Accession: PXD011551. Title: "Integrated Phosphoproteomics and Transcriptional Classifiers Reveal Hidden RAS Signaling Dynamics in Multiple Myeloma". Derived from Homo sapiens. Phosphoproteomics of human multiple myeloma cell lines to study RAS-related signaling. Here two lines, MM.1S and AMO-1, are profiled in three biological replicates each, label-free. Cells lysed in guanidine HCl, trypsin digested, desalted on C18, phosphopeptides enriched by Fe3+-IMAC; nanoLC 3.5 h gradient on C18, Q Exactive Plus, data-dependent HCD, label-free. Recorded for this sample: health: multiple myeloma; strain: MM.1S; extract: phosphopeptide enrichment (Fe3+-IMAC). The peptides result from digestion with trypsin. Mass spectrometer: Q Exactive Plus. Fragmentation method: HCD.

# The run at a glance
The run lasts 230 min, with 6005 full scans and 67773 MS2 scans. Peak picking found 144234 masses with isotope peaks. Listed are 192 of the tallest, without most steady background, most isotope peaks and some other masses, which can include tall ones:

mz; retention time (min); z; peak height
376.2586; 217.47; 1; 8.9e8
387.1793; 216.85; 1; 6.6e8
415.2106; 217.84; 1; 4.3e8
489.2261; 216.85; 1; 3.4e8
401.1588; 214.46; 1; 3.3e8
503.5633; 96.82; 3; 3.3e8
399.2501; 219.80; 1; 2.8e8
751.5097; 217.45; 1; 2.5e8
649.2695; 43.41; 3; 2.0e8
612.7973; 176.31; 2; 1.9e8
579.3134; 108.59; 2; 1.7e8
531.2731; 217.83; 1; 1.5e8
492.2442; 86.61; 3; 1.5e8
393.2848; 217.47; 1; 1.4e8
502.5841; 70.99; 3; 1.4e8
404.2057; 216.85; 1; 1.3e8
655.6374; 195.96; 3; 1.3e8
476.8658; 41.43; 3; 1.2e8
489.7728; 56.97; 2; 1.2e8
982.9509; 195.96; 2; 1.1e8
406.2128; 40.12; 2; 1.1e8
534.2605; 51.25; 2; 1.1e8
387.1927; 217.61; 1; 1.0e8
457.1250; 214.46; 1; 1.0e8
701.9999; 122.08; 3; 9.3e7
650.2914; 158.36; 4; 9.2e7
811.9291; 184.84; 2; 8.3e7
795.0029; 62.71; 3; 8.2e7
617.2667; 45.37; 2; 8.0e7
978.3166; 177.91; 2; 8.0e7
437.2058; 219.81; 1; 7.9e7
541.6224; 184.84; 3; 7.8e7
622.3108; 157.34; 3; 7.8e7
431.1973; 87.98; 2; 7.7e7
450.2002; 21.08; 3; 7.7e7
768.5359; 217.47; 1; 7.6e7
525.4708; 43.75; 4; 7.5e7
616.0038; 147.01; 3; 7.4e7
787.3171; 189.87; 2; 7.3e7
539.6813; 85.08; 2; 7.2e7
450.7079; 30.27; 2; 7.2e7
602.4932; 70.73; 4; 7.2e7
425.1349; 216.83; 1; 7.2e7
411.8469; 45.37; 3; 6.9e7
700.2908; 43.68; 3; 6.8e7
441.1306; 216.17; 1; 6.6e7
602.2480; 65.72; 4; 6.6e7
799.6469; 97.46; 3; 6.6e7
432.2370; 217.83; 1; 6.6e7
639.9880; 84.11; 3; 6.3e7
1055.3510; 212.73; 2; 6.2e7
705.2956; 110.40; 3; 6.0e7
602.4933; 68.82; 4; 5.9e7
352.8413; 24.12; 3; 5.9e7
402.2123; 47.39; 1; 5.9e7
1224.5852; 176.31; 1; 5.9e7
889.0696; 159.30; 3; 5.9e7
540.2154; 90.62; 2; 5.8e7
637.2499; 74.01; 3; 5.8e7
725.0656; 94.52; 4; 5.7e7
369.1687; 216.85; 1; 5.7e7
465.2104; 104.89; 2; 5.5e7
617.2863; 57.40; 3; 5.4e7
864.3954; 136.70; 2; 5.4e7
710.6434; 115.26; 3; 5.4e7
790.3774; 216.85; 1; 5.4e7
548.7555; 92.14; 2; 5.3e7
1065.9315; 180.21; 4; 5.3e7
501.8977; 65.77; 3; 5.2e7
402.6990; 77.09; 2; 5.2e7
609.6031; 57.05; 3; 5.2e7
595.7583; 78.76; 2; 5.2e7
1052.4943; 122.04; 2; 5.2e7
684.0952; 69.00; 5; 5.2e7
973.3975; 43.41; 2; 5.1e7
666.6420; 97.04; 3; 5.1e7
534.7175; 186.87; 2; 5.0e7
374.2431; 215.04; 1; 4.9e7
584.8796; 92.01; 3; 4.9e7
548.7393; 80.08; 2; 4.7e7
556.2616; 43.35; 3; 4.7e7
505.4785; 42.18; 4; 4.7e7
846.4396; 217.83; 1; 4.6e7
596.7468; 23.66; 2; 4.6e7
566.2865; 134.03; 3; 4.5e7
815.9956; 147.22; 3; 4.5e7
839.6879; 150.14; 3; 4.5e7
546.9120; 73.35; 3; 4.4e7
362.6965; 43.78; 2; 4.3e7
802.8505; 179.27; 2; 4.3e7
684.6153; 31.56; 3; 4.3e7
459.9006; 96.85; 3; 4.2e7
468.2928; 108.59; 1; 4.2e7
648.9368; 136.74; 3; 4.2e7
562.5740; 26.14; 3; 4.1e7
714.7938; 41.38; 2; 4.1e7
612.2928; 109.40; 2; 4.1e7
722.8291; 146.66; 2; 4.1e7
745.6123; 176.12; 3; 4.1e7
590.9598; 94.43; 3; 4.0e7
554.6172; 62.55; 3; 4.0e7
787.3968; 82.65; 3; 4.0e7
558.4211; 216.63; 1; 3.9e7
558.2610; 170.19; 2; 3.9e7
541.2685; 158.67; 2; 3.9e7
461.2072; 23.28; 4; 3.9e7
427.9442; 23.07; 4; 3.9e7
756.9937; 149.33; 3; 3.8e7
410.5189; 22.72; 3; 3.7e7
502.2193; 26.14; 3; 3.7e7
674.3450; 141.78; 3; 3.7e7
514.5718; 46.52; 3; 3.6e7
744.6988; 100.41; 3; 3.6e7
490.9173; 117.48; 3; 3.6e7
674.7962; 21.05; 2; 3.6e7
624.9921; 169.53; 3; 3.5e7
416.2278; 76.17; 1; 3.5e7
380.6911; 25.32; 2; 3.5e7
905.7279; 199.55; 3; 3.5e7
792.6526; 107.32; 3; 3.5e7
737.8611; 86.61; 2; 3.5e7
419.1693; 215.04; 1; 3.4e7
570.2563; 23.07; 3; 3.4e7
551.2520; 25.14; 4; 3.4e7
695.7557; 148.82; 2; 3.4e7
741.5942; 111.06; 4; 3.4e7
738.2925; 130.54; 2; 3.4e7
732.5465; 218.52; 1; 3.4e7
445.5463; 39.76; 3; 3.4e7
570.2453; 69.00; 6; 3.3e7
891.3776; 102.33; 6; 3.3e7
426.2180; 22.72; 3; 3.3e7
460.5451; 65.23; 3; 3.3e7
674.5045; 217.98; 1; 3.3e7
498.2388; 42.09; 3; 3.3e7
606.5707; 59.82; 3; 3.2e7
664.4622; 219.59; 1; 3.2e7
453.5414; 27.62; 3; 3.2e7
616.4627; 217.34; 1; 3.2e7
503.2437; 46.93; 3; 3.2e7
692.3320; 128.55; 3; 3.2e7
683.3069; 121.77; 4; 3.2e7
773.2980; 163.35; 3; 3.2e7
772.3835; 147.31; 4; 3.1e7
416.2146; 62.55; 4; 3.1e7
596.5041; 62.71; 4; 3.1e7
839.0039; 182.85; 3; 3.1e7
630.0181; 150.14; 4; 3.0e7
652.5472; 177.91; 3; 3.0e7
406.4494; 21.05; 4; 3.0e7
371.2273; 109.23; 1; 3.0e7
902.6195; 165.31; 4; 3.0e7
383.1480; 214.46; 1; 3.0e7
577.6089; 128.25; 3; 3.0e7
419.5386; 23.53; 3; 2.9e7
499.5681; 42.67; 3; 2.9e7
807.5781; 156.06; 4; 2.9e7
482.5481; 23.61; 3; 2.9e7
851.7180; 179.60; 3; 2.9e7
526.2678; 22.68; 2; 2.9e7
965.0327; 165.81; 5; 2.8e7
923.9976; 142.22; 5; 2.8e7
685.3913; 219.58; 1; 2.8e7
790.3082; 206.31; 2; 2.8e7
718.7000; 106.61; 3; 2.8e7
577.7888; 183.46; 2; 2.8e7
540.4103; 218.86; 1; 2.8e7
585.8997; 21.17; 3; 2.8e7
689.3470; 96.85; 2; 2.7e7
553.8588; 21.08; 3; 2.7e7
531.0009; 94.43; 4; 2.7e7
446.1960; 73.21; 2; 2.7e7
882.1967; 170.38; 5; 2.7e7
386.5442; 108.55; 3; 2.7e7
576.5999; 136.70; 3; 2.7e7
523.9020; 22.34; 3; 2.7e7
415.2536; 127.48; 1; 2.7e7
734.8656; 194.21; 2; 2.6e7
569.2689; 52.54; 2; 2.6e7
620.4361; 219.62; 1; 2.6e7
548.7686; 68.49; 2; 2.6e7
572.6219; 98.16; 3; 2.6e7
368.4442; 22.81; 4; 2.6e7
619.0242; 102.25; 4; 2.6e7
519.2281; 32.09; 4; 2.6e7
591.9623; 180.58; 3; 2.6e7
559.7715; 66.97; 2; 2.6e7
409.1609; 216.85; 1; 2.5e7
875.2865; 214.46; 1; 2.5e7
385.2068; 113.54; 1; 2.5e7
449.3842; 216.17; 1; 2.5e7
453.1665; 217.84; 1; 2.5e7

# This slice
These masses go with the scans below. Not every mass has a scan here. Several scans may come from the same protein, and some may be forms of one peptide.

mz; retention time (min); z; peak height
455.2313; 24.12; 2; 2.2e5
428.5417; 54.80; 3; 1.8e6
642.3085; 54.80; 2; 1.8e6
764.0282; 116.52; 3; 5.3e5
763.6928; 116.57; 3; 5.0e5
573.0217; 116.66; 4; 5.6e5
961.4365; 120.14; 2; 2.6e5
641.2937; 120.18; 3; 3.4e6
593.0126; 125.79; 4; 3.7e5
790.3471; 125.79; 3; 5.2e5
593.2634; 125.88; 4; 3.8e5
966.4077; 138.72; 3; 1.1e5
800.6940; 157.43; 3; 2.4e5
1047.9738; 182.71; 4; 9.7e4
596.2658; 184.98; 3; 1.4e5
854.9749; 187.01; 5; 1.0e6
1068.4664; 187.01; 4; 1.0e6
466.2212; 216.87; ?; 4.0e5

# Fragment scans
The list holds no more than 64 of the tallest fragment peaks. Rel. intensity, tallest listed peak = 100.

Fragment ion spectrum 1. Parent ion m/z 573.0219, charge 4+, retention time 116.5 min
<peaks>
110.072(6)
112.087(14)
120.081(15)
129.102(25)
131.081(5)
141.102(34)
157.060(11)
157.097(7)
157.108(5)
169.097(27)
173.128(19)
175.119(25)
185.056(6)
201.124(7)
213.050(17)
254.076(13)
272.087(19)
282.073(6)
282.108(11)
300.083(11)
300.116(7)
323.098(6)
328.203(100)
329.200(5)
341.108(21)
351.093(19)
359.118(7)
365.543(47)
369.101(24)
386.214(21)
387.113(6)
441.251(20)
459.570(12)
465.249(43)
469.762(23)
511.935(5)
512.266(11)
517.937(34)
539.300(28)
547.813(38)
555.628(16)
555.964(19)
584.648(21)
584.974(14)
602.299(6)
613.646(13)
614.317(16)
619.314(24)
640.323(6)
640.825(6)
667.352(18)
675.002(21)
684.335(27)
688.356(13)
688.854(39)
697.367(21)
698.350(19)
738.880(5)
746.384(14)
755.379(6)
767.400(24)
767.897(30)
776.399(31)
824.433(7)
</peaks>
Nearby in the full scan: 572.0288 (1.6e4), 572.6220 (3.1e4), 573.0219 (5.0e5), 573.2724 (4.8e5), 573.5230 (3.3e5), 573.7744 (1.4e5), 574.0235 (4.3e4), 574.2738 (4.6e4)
Call: APSDSSLGT[+79.9663]PSDGRPELRGPGR, 55%; alternatively APSDS[+79.9663]SLGTPSDGRPELRGPGR, 10%; alternatively APS[+79.9663]DSSLGTPSDGRPELRGPGR, 10%; alternatively APSDSS[+79.9663]LGTPSDGRPELRGPGR, 10%
From: Cdc42-interacting protein 4 (TRIP10, Q15642)
Peak identities, assuming the first:
m/z 328.203: y6^2
m/z 365.543: y10^3
m/z 465.249: y13^3
m/z 688.854: y13-NH3^2
m/z 547.813: y10^2
m/z 141.102: a2
m/z 767.897: y15-H3PO4^2 isotope
m/z 539.300: y10-NH3^2
m/z 169.097: b2
m/z 175.119: y1
m/z 767.400: y15-H3PO4^2
m/z 697.367: y13^2
m/z 386.214: y4
m/z 441.251: y8^2
m/z 173.128: int. SL-CO
m/z 112.087: R-NH3 immonium
m/z 688.356: y13-H2O^2
m/z 201.124: int. SL
m/z 640.825: y12-NH3^2 isotope
m/z 640.323: y12-NH3^2
m/z 157.108: y1-H2O
m/z 738.880: y14-H3PO4^2

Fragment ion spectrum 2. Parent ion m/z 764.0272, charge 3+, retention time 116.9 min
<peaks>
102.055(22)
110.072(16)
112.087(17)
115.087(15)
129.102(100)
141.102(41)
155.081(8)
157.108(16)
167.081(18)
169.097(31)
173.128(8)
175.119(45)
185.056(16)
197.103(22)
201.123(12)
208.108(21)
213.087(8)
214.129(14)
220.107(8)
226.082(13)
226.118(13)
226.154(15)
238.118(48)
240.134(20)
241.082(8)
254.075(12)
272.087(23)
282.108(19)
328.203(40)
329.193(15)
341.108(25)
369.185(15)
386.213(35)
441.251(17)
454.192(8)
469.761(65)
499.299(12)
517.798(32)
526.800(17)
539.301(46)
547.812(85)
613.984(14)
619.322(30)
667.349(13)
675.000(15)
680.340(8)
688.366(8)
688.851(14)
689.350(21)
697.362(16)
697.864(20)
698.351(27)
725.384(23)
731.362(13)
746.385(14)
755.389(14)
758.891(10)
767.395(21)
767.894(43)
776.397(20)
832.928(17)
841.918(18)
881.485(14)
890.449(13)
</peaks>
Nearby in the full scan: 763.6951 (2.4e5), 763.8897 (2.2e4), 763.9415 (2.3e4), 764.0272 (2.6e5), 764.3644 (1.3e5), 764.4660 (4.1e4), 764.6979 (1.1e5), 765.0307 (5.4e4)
Call: APSDSSLGT[+79.9663]PSDGRPELRGPGR isolated at M+1, 30%; alternatively APS[+79.9663]DSSLGTPSDGRPELRGPGR isolated at M+1, 20%; alternatively APSDSSLGTPS[+79.9663]DGRPELRGPGR isolated at M+1, 15%; alternatively APSDSS[+79.9663]LGTPSDGRPELRGPGR isolated at M+1, 10%
From: Cdc42-interacting protein 4 (TRIP10, Q15642), if the peptide is right
Peak identities, assuming the first:
m/z 547.812: y10^2
m/z 238.118: b3-H2O
m/z 539.301: y10-NH3^2
m/z 175.119: y1
m/z 767.894: y15-H3PO4^2 isotope
m/z 141.102: a2
m/z 328.203: y6^2
m/z 386.213: y4
m/z 169.097: b2
m/z 102.055: E immonium
m/z 767.395: y15-H3PO4^2
m/z 689.350: y13-NH3^2 isotope
m/z 697.864: y13^2 isotope
m/z 112.087: R-NH3 immonium
m/z 441.251: y8^2
m/z 697.362: y13^2
m/z 157.108: y1-H2O
m/z 329.193: y3
m/z 369.185: y4-NH3
m/z 214.129: y2-H2O
m/z 688.851: y13-NH3^2
m/z 688.366: y13-H2O^2

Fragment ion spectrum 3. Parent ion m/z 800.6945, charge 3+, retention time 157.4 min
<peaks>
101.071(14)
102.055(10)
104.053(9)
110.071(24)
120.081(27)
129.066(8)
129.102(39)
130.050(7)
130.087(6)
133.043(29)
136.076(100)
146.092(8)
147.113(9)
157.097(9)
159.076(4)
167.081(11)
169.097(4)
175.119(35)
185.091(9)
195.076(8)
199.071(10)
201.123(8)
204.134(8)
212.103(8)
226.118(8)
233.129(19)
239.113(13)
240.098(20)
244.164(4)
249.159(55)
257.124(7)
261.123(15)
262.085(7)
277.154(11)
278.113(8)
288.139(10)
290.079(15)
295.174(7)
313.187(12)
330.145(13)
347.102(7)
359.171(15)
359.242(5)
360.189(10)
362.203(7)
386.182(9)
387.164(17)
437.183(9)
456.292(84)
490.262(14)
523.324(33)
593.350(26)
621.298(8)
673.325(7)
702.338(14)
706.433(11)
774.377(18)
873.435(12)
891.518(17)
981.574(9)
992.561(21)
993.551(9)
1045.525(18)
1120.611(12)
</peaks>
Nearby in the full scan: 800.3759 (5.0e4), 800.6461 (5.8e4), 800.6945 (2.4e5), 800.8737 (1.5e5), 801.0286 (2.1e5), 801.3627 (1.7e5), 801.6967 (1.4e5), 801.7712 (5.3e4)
Call: YLC[+57.0215]EGTES[+79.9663]PYQTGQLHPAIR, 90%; alternatively YLC[+57.0215]EGTESPY[+79.9663]QTGQLHPAIR, 5%
From: Receptor-type tyrosine-protein phosphatase kappa (PTPRK, Q15262)
Peak identities, assuming the first:
m/z 136.076: Y immonium
m/z 456.292: y4
m/z 249.159: a2
m/z 175.119: y1
m/z 133.043: C(cam) immonium
m/z 593.350: y5
m/z 110.071: H immonium
m/z 992.561: y9
m/z 233.129: int. PY-CO
m/z 774.377: y13^2
m/z 891.518: y8
m/z 261.123: int. PY
m/z 290.079: int. C[+57.0215]E
m/z 101.071: Q immonium
m/z 1120.611: y10
m/z 277.154: b2
m/z 706.433: y6
m/z 102.055: E immonium
m/z 437.183: b3
m/z 347.102: int. C[+57.0215]EG
m/z 262.085: int. C[+57.0215]E-CO
m/z 359.242: y3
m/z 169.097: int. PA
m/z 159.076: int. GT

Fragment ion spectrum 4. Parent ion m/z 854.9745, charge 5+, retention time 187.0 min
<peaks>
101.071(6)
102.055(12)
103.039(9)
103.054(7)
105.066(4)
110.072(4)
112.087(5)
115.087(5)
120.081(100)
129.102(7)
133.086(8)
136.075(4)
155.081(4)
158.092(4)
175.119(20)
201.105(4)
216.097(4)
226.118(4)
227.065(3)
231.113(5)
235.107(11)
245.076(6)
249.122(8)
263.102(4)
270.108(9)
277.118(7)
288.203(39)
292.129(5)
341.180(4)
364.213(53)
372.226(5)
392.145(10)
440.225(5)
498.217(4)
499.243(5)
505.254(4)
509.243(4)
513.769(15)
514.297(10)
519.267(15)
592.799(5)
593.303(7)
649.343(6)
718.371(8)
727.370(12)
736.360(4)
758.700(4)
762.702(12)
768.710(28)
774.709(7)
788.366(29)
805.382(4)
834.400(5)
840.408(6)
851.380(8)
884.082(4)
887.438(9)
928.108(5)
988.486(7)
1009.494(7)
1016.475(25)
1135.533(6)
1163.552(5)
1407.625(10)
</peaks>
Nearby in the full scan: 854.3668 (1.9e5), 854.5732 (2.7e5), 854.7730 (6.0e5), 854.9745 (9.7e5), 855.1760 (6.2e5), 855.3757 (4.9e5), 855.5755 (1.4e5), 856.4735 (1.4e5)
Call: SGFARPGDVEFEDFS[+79.9663]QPMNRAPSDSS[+79.9663]LGTPSDGRPELR isolated at M+2, 30%; alternatively SGFARPGDVEFEDFS[+79.9663]QPMNRAPSDS[+79.9663]SLGTPSDGRPELR isolated at M+2, 25%; alternatively SGFARPGDVEFEDFSQPMNRAPS[+79.9663]DSS[+79.9663]LGTPSDGRPELR isolated at M+2, 15%; alternatively SGFARPGDVEFEDFSQPMNRAPS[+79.9663]DS[+79.9663]SLGTPSDGRPELR isolated at M+2, 10%
From: Cdc42-interacting protein 4 (TRIP10, Q15642)
Peak identities, assuming the first:
m/z 120.081: F immonium
m/z 364.213: y6^2
m/z 288.203: y2
m/z 788.366: b8
m/z 1016.475: b10
m/z 175.119: y1
m/z 519.267: b5
m/z 513.769: y9^2
m/z 102.055: E immonium
m/z 727.370: y14-H3PO4^2
m/z 235.107: int. DF-CO
m/z 514.297: y4
m/z 1407.625: b13
m/z 392.145: int. FED
m/z 270.108: int. PGD
m/z 887.438: b9
m/z 249.122: int. EF-CO
m/z 277.118: int. EF
m/z 988.486: a10
m/z 1009.494: y9-NH3
m/z 593.303: y11^2 isotope
m/z 245.076: int. ED
m/z 101.071: Q immonium
m/z 649.343: y12^2
m/z 440.225: int. GRPE
m/z 499.243: int. PMNR
m/z 112.087: R-NH3 immonium
m/z 1163.552: b11
m/z 292.129: b3
m/z 592.799: y11^2
m/z 226.118: int. QP
m/z 505.254: y9-NH3^2
m/z 155.081: int. PG
m/z 158.092: y1-NH3
m/z 263.102: int. DF
m/z 498.217: int. PGDVE
m/z 227.065: int. ED-H2O

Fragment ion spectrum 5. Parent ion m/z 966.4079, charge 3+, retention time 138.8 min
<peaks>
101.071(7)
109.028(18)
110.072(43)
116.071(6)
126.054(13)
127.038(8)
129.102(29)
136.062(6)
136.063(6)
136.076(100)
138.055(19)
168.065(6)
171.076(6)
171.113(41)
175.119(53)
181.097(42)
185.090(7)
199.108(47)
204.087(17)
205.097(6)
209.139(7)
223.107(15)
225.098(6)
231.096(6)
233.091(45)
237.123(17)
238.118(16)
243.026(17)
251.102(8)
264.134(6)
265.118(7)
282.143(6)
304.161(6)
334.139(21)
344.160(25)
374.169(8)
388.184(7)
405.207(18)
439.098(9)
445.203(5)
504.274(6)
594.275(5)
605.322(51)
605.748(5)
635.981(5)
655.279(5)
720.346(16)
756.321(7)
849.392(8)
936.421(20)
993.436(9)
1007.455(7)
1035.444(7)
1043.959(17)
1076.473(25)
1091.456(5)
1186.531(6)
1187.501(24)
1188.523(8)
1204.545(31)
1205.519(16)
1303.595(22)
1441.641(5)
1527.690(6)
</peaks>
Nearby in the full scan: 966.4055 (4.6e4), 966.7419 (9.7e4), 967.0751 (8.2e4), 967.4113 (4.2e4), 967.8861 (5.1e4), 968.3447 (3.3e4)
Call: YSTPTYTGGQSESHVQS[+79.9663]ASEDTVTER, 99%
From: tRNA (guanine(27)-N(2))-dimethyltransferase (TRMT1L, Q7Z2T5)
Peak identities:
m/z 136.076: Y immonium
m/z 175.119: y1
m/z 605.322: y5
m/z 199.108: int. TP
m/z 233.091: b2-H2O
m/z 110.072: H immonium
m/z 181.097: int. TP-H2O
m/z 171.113: int. TP-CO
m/z 1204.545: y11-H3PO4
m/z 1076.473: y10-H3PO4
m/z 1303.595: y12-H3PO4
m/z 334.139: b3-H2O
m/z 936.421: y8
m/z 405.207: y3
m/z 237.123: int. TY-CO
m/z 1043.959: y20-H3PO4^2
m/z 720.346: y6
m/z 223.107: a2
m/z 993.436: y19-H3PO4^2
m/z 849.392: y7
m/z 251.102: b2
m/z 1007.455: y9
m/z 265.118: int. TY
m/z 101.071: Q immonium
m/z 388.184: y3-NH3
m/z 504.274: y4
m/z 1527.690: y14-H3PO4
m/z 231.096: int. TE
m/z 304.161: y2
m/z 225.098: int. SH

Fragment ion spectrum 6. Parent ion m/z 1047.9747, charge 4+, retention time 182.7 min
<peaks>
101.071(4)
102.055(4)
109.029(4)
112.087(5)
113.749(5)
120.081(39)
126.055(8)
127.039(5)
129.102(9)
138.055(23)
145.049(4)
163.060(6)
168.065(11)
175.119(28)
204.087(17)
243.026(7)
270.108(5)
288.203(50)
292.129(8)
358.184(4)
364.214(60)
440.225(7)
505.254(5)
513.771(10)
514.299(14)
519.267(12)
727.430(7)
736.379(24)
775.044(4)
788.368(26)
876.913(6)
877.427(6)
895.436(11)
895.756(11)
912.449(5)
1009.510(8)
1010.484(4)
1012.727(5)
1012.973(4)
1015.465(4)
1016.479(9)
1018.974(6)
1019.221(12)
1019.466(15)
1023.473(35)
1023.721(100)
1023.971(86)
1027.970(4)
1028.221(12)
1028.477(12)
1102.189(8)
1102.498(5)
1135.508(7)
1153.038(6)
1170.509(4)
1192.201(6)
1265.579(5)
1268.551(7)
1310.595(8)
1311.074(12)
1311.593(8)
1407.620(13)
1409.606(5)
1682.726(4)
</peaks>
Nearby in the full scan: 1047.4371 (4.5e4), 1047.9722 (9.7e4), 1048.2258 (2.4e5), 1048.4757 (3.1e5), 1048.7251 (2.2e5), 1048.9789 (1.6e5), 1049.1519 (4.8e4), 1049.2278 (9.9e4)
Call: SGFARPGDVEFEDFSQPMNRAPS[+79.9663]DSSLGTPSDGRPELR, 50%; alternatively SGFARPGDVEFEDFS[+79.9663]QPMNRAPSDSSLGTPSDGRPELR, 40%
From: Cdc42-interacting protein 4 (TRIP10, Q15642)
Peak identities, assuming the first:
m/z 1023.721: p-H3PO4^4 isotope
m/z 1023.971: p-H3PO4^4 2nd isotope
m/z 364.214: y6^2
m/z 288.203: y2
m/z 120.081: F immonium
m/z 1023.473: p-H3PO4^4
m/z 175.119: y1
m/z 788.368: b8
m/z 736.379: y14^2
m/z 514.299: y4
m/z 1407.620: b13
m/z 519.267: b5
m/z 513.771: y9^2
m/z 1016.479: b10
m/z 1009.510: y9-NH3
m/z 292.129: b3
m/z 440.225: int. GRPE
m/z 270.108: int. PGD
m/z 505.254: y9-NH3^2
m/z 112.087: R-NH3 immonium
m/z 912.449: y8-NH3
m/z 1265.579: y23-H2O^2
m/z 102.055: E immonium
m/z 101.071: Q immonium

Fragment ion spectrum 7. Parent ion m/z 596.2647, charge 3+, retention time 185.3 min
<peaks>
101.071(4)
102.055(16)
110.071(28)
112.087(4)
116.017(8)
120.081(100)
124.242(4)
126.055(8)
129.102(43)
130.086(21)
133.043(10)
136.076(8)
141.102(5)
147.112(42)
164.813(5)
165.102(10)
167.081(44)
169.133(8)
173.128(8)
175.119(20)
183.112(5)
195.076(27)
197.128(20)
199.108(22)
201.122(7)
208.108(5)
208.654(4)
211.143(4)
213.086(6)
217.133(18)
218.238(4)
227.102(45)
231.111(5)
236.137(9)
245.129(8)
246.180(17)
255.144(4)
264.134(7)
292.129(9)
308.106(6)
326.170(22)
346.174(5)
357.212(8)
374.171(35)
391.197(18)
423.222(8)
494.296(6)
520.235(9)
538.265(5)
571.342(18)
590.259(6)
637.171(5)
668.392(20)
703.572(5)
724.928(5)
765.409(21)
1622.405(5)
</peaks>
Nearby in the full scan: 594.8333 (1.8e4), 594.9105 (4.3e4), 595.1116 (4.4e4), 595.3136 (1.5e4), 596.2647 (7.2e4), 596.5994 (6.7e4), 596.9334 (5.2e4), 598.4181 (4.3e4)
Call: FPEFC[+57.0215]SSPS[+79.9663]PPVEVK, 45%; alternatively FPEFC[+57.0215]SS[+79.9663]PSPPVEVK, 35%; alternatively FPEFC[+57.0215]S[+79.9663]SPSPPVEVK, 10%
From: Integrator complex subunit 3 (INTS3, Q68E01)
Peak identities, assuming the first:
m/z 120.081: F immonium
m/z 129.102: y1-H2O
m/z 147.112: y1
m/z 374.171: b3
m/z 326.170: int. PVE
m/z 130.086: y1-NH3
m/z 668.392: y6
m/z 217.133: a2
m/z 571.342: y5
m/z 246.180: y2
m/z 102.055: E immonium
m/z 133.043: C(cam) immonium
m/z 357.212: y3-H2O
m/z 245.129: b2
m/z 423.222: int. PPVE
m/z 590.259: p-H2O^3
m/z 346.174: a3

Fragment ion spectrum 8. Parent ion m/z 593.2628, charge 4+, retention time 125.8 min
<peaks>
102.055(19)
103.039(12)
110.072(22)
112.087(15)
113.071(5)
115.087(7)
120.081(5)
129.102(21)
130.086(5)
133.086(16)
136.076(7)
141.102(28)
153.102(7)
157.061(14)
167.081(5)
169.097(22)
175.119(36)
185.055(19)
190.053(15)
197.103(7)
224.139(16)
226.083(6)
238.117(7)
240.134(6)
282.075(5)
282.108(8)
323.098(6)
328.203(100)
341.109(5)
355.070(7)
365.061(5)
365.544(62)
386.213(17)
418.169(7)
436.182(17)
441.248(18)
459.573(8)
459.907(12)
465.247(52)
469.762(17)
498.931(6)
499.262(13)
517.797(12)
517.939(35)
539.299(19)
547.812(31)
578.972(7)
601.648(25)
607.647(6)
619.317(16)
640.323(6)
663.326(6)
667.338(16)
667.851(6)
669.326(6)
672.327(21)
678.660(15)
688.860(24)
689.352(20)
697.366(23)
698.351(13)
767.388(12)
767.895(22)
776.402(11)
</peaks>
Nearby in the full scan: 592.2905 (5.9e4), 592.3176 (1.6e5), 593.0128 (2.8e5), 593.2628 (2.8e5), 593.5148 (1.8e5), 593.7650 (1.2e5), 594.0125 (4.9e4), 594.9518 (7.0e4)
Call: APS[+79.9663]DSS[+79.9663]LGTPSDGRPELRGPGR isolated at M+1, 15%; alternatively APS[+79.9663]DS[+79.9663]SLGTPSDGRPELRGPGR isolated at M+1, 15%; alternatively APSDS[+79.9663]S[+79.9663]LGTPSDGRPELRGPGR isolated at M+1, 15%; alternatively APSDSS[+79.9663]LGT[+79.9663]PSDGRPELRGPGR isolated at M+1, 15%
From: Cdc42-interacting protein 4 (TRIP10, Q15642), if the peptide is right
Peak identities, assuming the first:
m/z 328.203: y6^2
m/z 365.544: y10^3
m/z 465.247: y13^3
m/z 175.119: y1
m/z 517.939: y15^3
m/z 547.812: y10^2
m/z 141.102: a2
m/z 688.860: y13-NH3^2
m/z 697.366: y13^2
m/z 169.097: b2
m/z 767.895: y15-NH3^2
m/z 539.299: y10-NH3^2
m/z 102.055: E immonium
m/z 441.248: y8^2
m/z 386.213: y4
m/z 112.087: R-NH3 immonium
m/z 499.262: y14^3 isotope
m/z 767.388: y15-H2O^2
m/z 776.402: y15^2
m/z 238.117: b3-H3PO4
m/z 498.931: y14^3
m/z 640.323: y12-NH3^2

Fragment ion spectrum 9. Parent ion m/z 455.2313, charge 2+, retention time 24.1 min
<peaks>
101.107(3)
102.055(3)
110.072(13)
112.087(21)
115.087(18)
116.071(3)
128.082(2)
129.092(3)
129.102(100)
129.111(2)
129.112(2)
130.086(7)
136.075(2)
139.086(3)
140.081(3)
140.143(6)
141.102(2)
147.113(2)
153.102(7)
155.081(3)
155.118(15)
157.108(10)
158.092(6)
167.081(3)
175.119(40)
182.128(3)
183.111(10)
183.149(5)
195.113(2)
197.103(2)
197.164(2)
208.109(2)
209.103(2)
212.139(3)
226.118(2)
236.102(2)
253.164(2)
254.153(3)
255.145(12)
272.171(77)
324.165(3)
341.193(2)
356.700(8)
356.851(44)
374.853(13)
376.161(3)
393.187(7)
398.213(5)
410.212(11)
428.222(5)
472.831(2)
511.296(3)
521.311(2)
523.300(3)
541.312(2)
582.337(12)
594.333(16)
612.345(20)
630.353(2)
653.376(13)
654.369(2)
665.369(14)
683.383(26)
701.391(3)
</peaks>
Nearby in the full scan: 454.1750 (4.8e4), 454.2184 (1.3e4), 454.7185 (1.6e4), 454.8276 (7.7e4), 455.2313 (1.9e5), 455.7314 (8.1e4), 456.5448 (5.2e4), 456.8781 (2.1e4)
Call: KAALSS[+79.9663]PR, 90%; alternatively KAALS[+79.9663]SPR, 10%
From: Integrator complex subunit 3 (INTS3, Q68E01)
Peak identities, assuming the first:
m/z 272.171: y2
m/z 175.119: y1
m/z 683.383: y7-H3PO4
m/z 112.087: R-NH3 immonium
m/z 612.345: y6-H3PO4
m/z 255.145: y2-NH3
m/z 157.108: y1-H2O
m/z 183.111: b2-NH3
m/z 158.092: y1-NH3
m/z 428.222: y4-H3PO4
m/z 101.107: a1
m/z 182.128: b2-H2O
m/z 254.153: b3-NH3
m/z 341.193: y3-H3PO4
m/z 541.312: y5-H3PO4
m/z 129.112: R immonium
m/z 253.164: b3-H2O

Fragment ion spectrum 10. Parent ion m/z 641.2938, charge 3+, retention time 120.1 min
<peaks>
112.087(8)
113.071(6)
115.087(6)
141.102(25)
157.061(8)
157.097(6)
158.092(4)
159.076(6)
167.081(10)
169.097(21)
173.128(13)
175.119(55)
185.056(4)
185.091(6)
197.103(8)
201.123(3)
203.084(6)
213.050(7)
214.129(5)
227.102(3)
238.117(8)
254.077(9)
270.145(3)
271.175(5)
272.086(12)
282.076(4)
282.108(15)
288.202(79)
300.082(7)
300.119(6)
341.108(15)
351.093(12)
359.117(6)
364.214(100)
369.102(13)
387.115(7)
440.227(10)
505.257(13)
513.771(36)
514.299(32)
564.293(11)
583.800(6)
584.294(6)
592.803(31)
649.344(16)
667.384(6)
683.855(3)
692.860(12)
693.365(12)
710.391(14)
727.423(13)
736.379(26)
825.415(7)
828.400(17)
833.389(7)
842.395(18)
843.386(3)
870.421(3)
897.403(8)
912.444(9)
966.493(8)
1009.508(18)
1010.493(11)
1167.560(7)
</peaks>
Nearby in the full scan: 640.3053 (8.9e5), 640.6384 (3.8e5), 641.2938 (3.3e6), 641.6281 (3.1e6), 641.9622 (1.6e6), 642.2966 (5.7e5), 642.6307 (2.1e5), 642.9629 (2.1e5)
Call: APS[+79.9663]DSSLGTPSDGRPELR, 95%
From: Cdc42-interacting protein 4 (TRIP10, Q15642)
Peak identities:
m/z 364.214: y6^2
m/z 288.202: y2
m/z 175.119: y1
m/z 513.771: y9^2
m/z 514.299: y4
m/z 592.803: y11^2
m/z 736.379: y14^2
m/z 141.102: a2
m/z 169.097: b2
m/z 1009.508: y9-NH3
m/z 828.400: y16-H3PO4^2
m/z 649.344: y12^2
m/z 282.108: int. PSD-H2O
m/z 710.391: y6-NH3
m/z 727.423: y6
m/z 173.128: int. SL-CO
m/z 505.257: y9-NH3^2
m/z 693.365: y13^2 isotope
m/z 692.860: y13^2
m/z 564.293: y10^2
m/z 440.227: int. GRPE
m/z 167.081: int. PS-H2O
m/z 912.444: y8-NH3
m/z 238.117: b3-H3PO4
m/z 112.087: R-NH3 immonium
m/z 825.415: y7-NH3
m/z 185.091: int. PS
m/z 584.294: y11-NH3^2
m/z 300.119: int. PSD
m/z 583.800: y11-H2O^2
m/z 157.097: int. PS-CO
m/z 159.076: int. GT
m/z 271.175: y2-NH3
m/z 214.129: int. GR
m/z 158.092: y1-NH3
m/z 683.855: y13-H2O^2
m/z 201.123: int. SL
m/z 227.102: int. PE

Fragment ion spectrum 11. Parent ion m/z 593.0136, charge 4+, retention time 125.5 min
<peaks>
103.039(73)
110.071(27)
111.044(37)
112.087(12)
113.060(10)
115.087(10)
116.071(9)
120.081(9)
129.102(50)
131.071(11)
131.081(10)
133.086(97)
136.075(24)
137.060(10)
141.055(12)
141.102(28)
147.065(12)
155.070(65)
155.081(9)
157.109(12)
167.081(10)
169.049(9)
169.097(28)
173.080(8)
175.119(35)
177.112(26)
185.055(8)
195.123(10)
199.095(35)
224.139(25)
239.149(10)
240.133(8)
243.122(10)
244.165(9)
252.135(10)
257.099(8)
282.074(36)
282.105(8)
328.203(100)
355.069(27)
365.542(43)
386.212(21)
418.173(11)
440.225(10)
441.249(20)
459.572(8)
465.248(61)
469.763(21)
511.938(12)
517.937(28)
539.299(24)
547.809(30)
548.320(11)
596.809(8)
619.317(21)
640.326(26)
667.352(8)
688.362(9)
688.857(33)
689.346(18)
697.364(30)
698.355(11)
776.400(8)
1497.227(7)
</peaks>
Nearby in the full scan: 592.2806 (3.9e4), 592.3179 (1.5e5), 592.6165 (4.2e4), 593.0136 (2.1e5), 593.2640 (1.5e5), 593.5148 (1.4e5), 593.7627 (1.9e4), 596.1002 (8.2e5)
Call: APS[+79.9663]DSS[+79.9663]LGTPSDGRPELRGPGR, 30%; alternatively APS[+79.9663]DS[+79.9663]SLGTPSDGRPELRGPGR, 25%; alternatively APSDS[+79.9663]S[+79.9663]LGTPSDGRPELRGPGR, 20%
From: Cdc42-interacting protein 4 (TRIP10, Q15642), if the peptide is right
Peak identities, assuming the first:
m/z 328.203: y6^2
m/z 465.248: y13^3
m/z 365.542: y10^3
m/z 175.119: y1
m/z 688.857: y13-NH3^2
m/z 547.809: y10^2
m/z 697.364: y13^2
m/z 517.937: y15^3
m/z 141.102: a2
m/z 169.097: b2
m/z 640.326: y12-NH3^2
m/z 539.299: y10-NH3^2
m/z 386.212: y4
m/z 441.249: y8^2
m/z 157.109: y1-H2O
m/z 112.087: R-NH3 immonium
m/z 440.225: int. GRPE
m/z 688.362: y13-H2O^2
m/z 596.809: y11-NH3^2
m/z 776.400: y15^2

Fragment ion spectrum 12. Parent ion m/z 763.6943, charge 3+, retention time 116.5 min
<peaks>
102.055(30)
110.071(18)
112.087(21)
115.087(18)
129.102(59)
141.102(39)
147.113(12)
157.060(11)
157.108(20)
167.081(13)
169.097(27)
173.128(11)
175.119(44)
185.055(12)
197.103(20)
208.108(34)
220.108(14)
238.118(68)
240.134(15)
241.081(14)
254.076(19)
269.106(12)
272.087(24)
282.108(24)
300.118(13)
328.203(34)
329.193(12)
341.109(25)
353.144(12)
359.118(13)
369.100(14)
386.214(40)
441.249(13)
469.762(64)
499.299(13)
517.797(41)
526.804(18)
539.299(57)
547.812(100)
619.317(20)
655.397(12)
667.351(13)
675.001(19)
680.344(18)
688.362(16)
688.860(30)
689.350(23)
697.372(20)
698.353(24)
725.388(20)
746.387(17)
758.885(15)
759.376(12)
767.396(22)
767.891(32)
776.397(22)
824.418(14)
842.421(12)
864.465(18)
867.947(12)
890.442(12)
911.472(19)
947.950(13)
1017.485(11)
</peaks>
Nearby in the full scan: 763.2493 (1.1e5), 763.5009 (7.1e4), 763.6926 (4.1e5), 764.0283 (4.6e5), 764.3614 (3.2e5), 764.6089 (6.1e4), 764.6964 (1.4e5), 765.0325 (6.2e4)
Call: APSDSSLGT[+79.9663]PSDGRPELRGPGR, 40%; alternatively APSDSSLGTPS[+79.9663]DGRPELRGPGR, 20%; alternatively APSDSS[+79.9663]LGTPSDGRPELRGPGR, 10%; alternatively APS[+79.9663]DSSLGTPSDGRPELRGPGR, 10%
From: Cdc42-interacting protein 4 (TRIP10, Q15642), if the peptide is right
Peak identities, assuming the first:
m/z 547.812: y10^2
m/z 238.118: b3-H2O
m/z 539.299: y10-NH3^2
m/z 175.119: y1
m/z 386.214: y4
m/z 141.102: a2
m/z 328.203: y6^2
m/z 767.891: y15-H3PO4^2 isotope
m/z 688.860: y13-NH3^2
m/z 102.055: E immonium
m/z 169.097: b2
m/z 282.108: int. PSD-H2O
m/z 767.396: y15-H3PO4^2
m/z 112.087: R-NH3 immonium
m/z 697.372: y13^2
m/z 157.108: y1-H2O
m/z 864.465: y8-NH3
m/z 688.362: y13-H2O^2
m/z 441.249: y8^2
m/z 300.118: int. PSD
m/z 329.193: y3
m/z 655.397: y6
m/z 353.144: b4-H2O
m/z 1017.485: y19^2

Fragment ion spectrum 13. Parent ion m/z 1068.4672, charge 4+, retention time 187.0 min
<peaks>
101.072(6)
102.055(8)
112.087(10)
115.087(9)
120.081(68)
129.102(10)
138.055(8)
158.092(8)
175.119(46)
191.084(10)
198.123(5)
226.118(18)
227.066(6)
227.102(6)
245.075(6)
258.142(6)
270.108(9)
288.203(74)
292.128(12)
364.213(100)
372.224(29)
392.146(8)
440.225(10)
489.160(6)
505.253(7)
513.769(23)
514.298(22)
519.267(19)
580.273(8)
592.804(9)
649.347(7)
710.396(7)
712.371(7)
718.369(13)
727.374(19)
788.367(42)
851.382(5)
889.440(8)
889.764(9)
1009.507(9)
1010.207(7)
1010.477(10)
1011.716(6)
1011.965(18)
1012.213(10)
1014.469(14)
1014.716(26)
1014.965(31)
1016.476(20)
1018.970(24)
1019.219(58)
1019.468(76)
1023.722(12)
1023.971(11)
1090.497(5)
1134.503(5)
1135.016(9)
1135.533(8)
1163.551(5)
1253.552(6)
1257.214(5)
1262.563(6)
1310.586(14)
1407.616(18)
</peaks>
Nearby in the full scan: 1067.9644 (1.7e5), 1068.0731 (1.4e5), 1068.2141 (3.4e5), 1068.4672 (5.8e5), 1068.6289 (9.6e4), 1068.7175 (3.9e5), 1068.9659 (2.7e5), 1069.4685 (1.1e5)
Call: SGFARPGDVEFEDFSQPMNRAPS[+79.9663]DSS[+79.9663]LGTPSDGRPELR isolated at M+2, 35%; alternatively SGFARPGDVEFEDFSQPMNRAPS[+79.9663]DS[+79.9663]SLGTPSDGRPELR isolated at M+2, 25%; alternatively SGFARPGDVEFEDFS[+79.9663]QPMNRAPSDSS[+79.9663]LGTPSDGRPELR isolated at M+2, 15%; alternatively SGFARPGDVEFEDFS[+79.9663]QPMNRAPSDS[+79.9663]SLGTPSDGRPELR isolated at M+2, 10%
From: Cdc42-interacting protein 4 (TRIP10, Q15642)
Peak identities, assuming the first:
m/z 364.213: y6^2
m/z 288.203: y2
m/z 120.081: F immonium
m/z 175.119: y1
m/z 788.367: b8
m/z 513.769: y9^2
m/z 514.298: y4
m/z 1016.476: b10
m/z 519.267: b5
m/z 727.374: y14-H3PO4^2
m/z 226.118: int. QP
m/z 1407.616: b13
m/z 1310.586: b24-H3PO4^2
m/z 292.128: b3
m/z 112.087: R-NH3 immonium
m/z 440.225: int. GRPE
m/z 270.108: int. PGD
m/z 592.804: y11^2
m/z 1009.507: y9-NH3
m/z 392.146: int. FED
m/z 158.092: y1-NH3
m/z 102.055: E immonium
m/z 505.253: y9-NH3^2
m/z 710.396: y6-NH3
m/z 649.347: y12^2
m/z 227.066: int. ED-H2O
m/z 101.072: Q immonium
m/z 227.102: int. PE
m/z 245.075: int. ED
m/z 1163.551: b11
m/z 1134.503: b20^2
m/z 198.123: int. QP-CO

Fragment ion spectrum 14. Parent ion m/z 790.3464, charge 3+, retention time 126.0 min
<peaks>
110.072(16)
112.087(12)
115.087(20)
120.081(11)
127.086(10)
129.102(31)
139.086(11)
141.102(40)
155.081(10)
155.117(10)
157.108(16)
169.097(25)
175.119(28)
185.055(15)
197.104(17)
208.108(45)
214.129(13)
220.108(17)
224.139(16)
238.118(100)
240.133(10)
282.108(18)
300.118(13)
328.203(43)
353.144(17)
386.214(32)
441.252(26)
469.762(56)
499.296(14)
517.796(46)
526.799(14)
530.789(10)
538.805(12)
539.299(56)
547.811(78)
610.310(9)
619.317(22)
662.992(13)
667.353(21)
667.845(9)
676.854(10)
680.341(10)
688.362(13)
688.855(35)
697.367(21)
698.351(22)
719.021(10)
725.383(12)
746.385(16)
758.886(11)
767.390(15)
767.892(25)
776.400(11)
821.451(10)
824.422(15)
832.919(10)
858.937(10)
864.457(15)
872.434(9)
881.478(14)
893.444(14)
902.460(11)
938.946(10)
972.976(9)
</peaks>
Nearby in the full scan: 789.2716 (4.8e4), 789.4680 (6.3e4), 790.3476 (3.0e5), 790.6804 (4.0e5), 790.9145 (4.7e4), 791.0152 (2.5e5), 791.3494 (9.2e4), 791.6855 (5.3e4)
Call: APS[+79.9663]DSSLGT[+79.9663]PSDGRPELRGPGR, 20%; alternatively APS[+79.9663]DS[+79.9663]SLGTPSDGRPELRGPGR, 20%; alternatively APS[+79.9663]DSS[+79.9663]LGTPSDGRPELRGPGR, 20%; alternatively APSDS[+79.9663]S[+79.9663]LGTPSDGRPELRGPGR, 5%
From: Cdc42-interacting protein 4 (TRIP10, Q15642), if the peptide is right
Peak identities, assuming the first:
m/z 238.118: b3-H3PO4
m/z 547.811: y10^2
m/z 539.299: y10-NH3^2
m/z 328.203: y6^2
m/z 141.102: a2
m/z 688.855: y13-NH3^2
m/z 386.214: y4
m/z 175.119: y1
m/z 441.252: y8^2
m/z 169.097: b2
m/z 767.892: y15-H3PO4^2 isotope
m/z 697.367: y13^2
m/z 282.108: int. PSD-H2O
m/z 353.144: b4-H3PO4
m/z 157.108: y1-H2O
m/z 767.390: y15-H3PO4^2
m/z 688.362: y13-H2O^2
m/z 214.129: y2-H2O
m/z 300.118: int. PSD
m/z 112.087: R-NH3 immonium
m/z 538.805: y10-H2O^2
m/z 155.081: int. GP
m/z 127.086: int. GP-CO

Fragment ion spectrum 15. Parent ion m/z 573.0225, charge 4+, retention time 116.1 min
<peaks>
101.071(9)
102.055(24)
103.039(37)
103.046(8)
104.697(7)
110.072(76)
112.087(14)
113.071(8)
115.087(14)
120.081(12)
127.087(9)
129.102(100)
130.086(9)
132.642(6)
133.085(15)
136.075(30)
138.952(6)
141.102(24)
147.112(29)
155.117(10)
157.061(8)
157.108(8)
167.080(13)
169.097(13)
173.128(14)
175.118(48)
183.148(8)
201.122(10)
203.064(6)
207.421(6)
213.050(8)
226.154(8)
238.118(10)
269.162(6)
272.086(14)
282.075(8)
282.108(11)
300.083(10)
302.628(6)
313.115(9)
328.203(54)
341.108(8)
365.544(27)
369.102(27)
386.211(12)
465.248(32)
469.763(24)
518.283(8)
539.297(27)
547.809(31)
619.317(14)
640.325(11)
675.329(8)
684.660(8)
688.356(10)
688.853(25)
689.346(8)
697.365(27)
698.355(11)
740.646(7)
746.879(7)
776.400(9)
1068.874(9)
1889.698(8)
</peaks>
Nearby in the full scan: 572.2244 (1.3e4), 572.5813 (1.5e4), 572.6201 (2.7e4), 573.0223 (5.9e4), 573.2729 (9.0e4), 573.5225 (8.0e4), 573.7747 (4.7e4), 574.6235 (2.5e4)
Call: APSDSS[+79.9663]LGTPSDGRPELRGPGR, 35%; alternatively APSDS[+79.9663]SLGTPSDGRPELRGPGR, 25%; alternatively APS[+79.9663]DSSLGTPSDGRPELRGPGR, 25%
From: Cdc42-interacting protein 4 (TRIP10, Q15642)
Peak identities, assuming the first:
m/z 328.203: y6^2
m/z 175.118: y1
m/z 465.248: y13^3
m/z 547.809: y10^2
m/z 697.365: y13^2
m/z 365.544: y10^3
m/z 539.297: y10-NH3^2
m/z 688.853: y13-NH3^2
m/z 102.055: E immonium
m/z 141.102: a2
m/z 112.087: R-NH3 immonium
m/z 169.097: b2
m/z 386.211: y4
m/z 640.325: y12-NH3^2
m/z 238.118: b3-H2O
m/z 688.356: y13-H2O^2
m/z 776.400: y15^2
m/z 157.108: y1-H2O

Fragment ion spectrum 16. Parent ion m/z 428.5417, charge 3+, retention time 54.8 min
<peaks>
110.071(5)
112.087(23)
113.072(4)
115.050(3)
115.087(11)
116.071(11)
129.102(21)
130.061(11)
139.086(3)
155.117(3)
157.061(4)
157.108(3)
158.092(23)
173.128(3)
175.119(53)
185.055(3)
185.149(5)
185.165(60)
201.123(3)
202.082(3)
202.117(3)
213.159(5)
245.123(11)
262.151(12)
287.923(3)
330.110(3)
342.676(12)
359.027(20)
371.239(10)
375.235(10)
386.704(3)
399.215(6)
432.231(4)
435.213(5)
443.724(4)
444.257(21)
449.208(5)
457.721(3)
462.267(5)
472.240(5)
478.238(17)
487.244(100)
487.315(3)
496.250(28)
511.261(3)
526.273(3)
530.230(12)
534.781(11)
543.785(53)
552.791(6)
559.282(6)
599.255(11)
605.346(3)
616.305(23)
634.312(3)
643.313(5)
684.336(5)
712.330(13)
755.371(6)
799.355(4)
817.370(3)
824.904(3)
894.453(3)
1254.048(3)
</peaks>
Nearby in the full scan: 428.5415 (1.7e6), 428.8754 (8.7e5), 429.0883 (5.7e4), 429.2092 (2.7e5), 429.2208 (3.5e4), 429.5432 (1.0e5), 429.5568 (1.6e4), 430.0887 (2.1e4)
Call: VLSNRGDS[+79.9663]LSR, 85%; alternatively VLS[+79.9663]NRGDSLSR, 15%
From: Cdc42-interacting protein 4 (TRIP10, Q15642)
Peak identities, assuming the first:
m/z 487.244: y9-H3PO4^2
m/z 185.165: a2
m/z 543.785: y10-H3PO4^2
m/z 175.119: y1
m/z 158.092: y1-NH3
m/z 616.305: y6-H3PO4
m/z 112.087: R-NH3 immonium
m/z 444.257: y4-H3PO4
m/z 262.151: y2
m/z 245.123: y2-NH3
m/z 375.235: y3
m/z 559.282: y5-H3PO4
m/z 213.159: b2
m/z 443.724: y8-H3PO4^2
m/z 202.082: int. SN
m/z 157.108: y1-H2O
m/z 173.128: int. LS-CO
m/z 386.704: y7-H3PO4^2
m/z 201.123: int. LS

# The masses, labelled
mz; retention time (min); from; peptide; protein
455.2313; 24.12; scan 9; KAALSS[+79.9663]PR (site uncertain); INTS3
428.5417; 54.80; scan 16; VLSNRGDS[+79.9663]LSR (site uncertain); TRIP10
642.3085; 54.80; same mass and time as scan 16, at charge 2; VLSNRGDS[+79.9663]LSR (site uncertain); TRIP10
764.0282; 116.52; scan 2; APSDSSLGT[+79.9663]PSDGRPELRGPGR isolated at M+1 (only a guess); TRIP10, if the peptide is right
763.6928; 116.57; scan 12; APSDSSLGT[+79.9663]PSDGRPELRGPGR (only a guess); TRIP10, if the peptide is right
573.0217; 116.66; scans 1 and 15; APSDSSLGT[+79.9663]PSDGRPELRGPGR (site uncertain); TRIP10
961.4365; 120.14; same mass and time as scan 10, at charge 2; APS[+79.9663]DSSLGTPSDGRPELR; TRIP10
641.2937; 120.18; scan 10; APS[+79.9663]DSSLGTPSDGRPELR; TRIP10
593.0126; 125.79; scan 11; APS[+79.9663]DSS[+79.9663]LGTPSDGRPELRGPGR (only a guess); TRIP10, if the peptide is right
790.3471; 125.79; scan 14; APS[+79.9663]DSSLGT[+79.9663]PSDGRPELRGPGR (only a guess); TRIP10, if the peptide is right
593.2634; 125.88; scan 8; APS[+79.9663]DSS[+79.9663]LGTPSDGRPELRGPGR isolated at M+1 (only a guess); TRIP10, if the peptide is right
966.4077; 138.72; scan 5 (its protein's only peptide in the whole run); YSTPTYTGGQSESHVQS[+79.9663]ASEDTVTER; TRMT1L (rests on one peptide)
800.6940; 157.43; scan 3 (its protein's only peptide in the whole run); YLC[+57.0215]EGTES[+79.9663]PYQTGQLHPAIR (site uncertain); PTPRK (rests on one peptide)
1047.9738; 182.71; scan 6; SGFARPGDVEFEDFSQPMNRAPS[+79.9663]DSSLGTPSDGRPELR (site uncertain); TRIP10
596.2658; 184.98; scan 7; FPEFC[+57.0215]SSPS[+79.9663]PPVEVK (site uncertain); INTS3
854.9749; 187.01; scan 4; SGFARPGDVEFEDFS[+79.9663]QPMNRAPSDSS[+79.9663]LGTPSDGRPELR isolated at M+2 (site uncertain); TRIP10
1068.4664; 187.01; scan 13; SGFARPGDVEFEDFSQPMNRAPS[+79.9663]DSS[+79.9663]LGTPSDGRPELR isolated at M+2 (site uncertain); TRIP10
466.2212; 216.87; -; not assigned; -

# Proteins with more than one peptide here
- Scans 1, 4, 6, 10, 13, 15 and 16: 4 peptides of Cdc42-interacting protein 4 (TRIP10, Q15642). These scans cover residues 274-315 and 475-485 of its 601 residues. Scans 2, 8, 11, 12 and 14 may belong here too.
- Scans 7 and 9: 2 peptides of Integrator complex subunit 3 (INTS3, Q68E01). These scans cover residues 494-508 and 990-997 of its 1043 residues.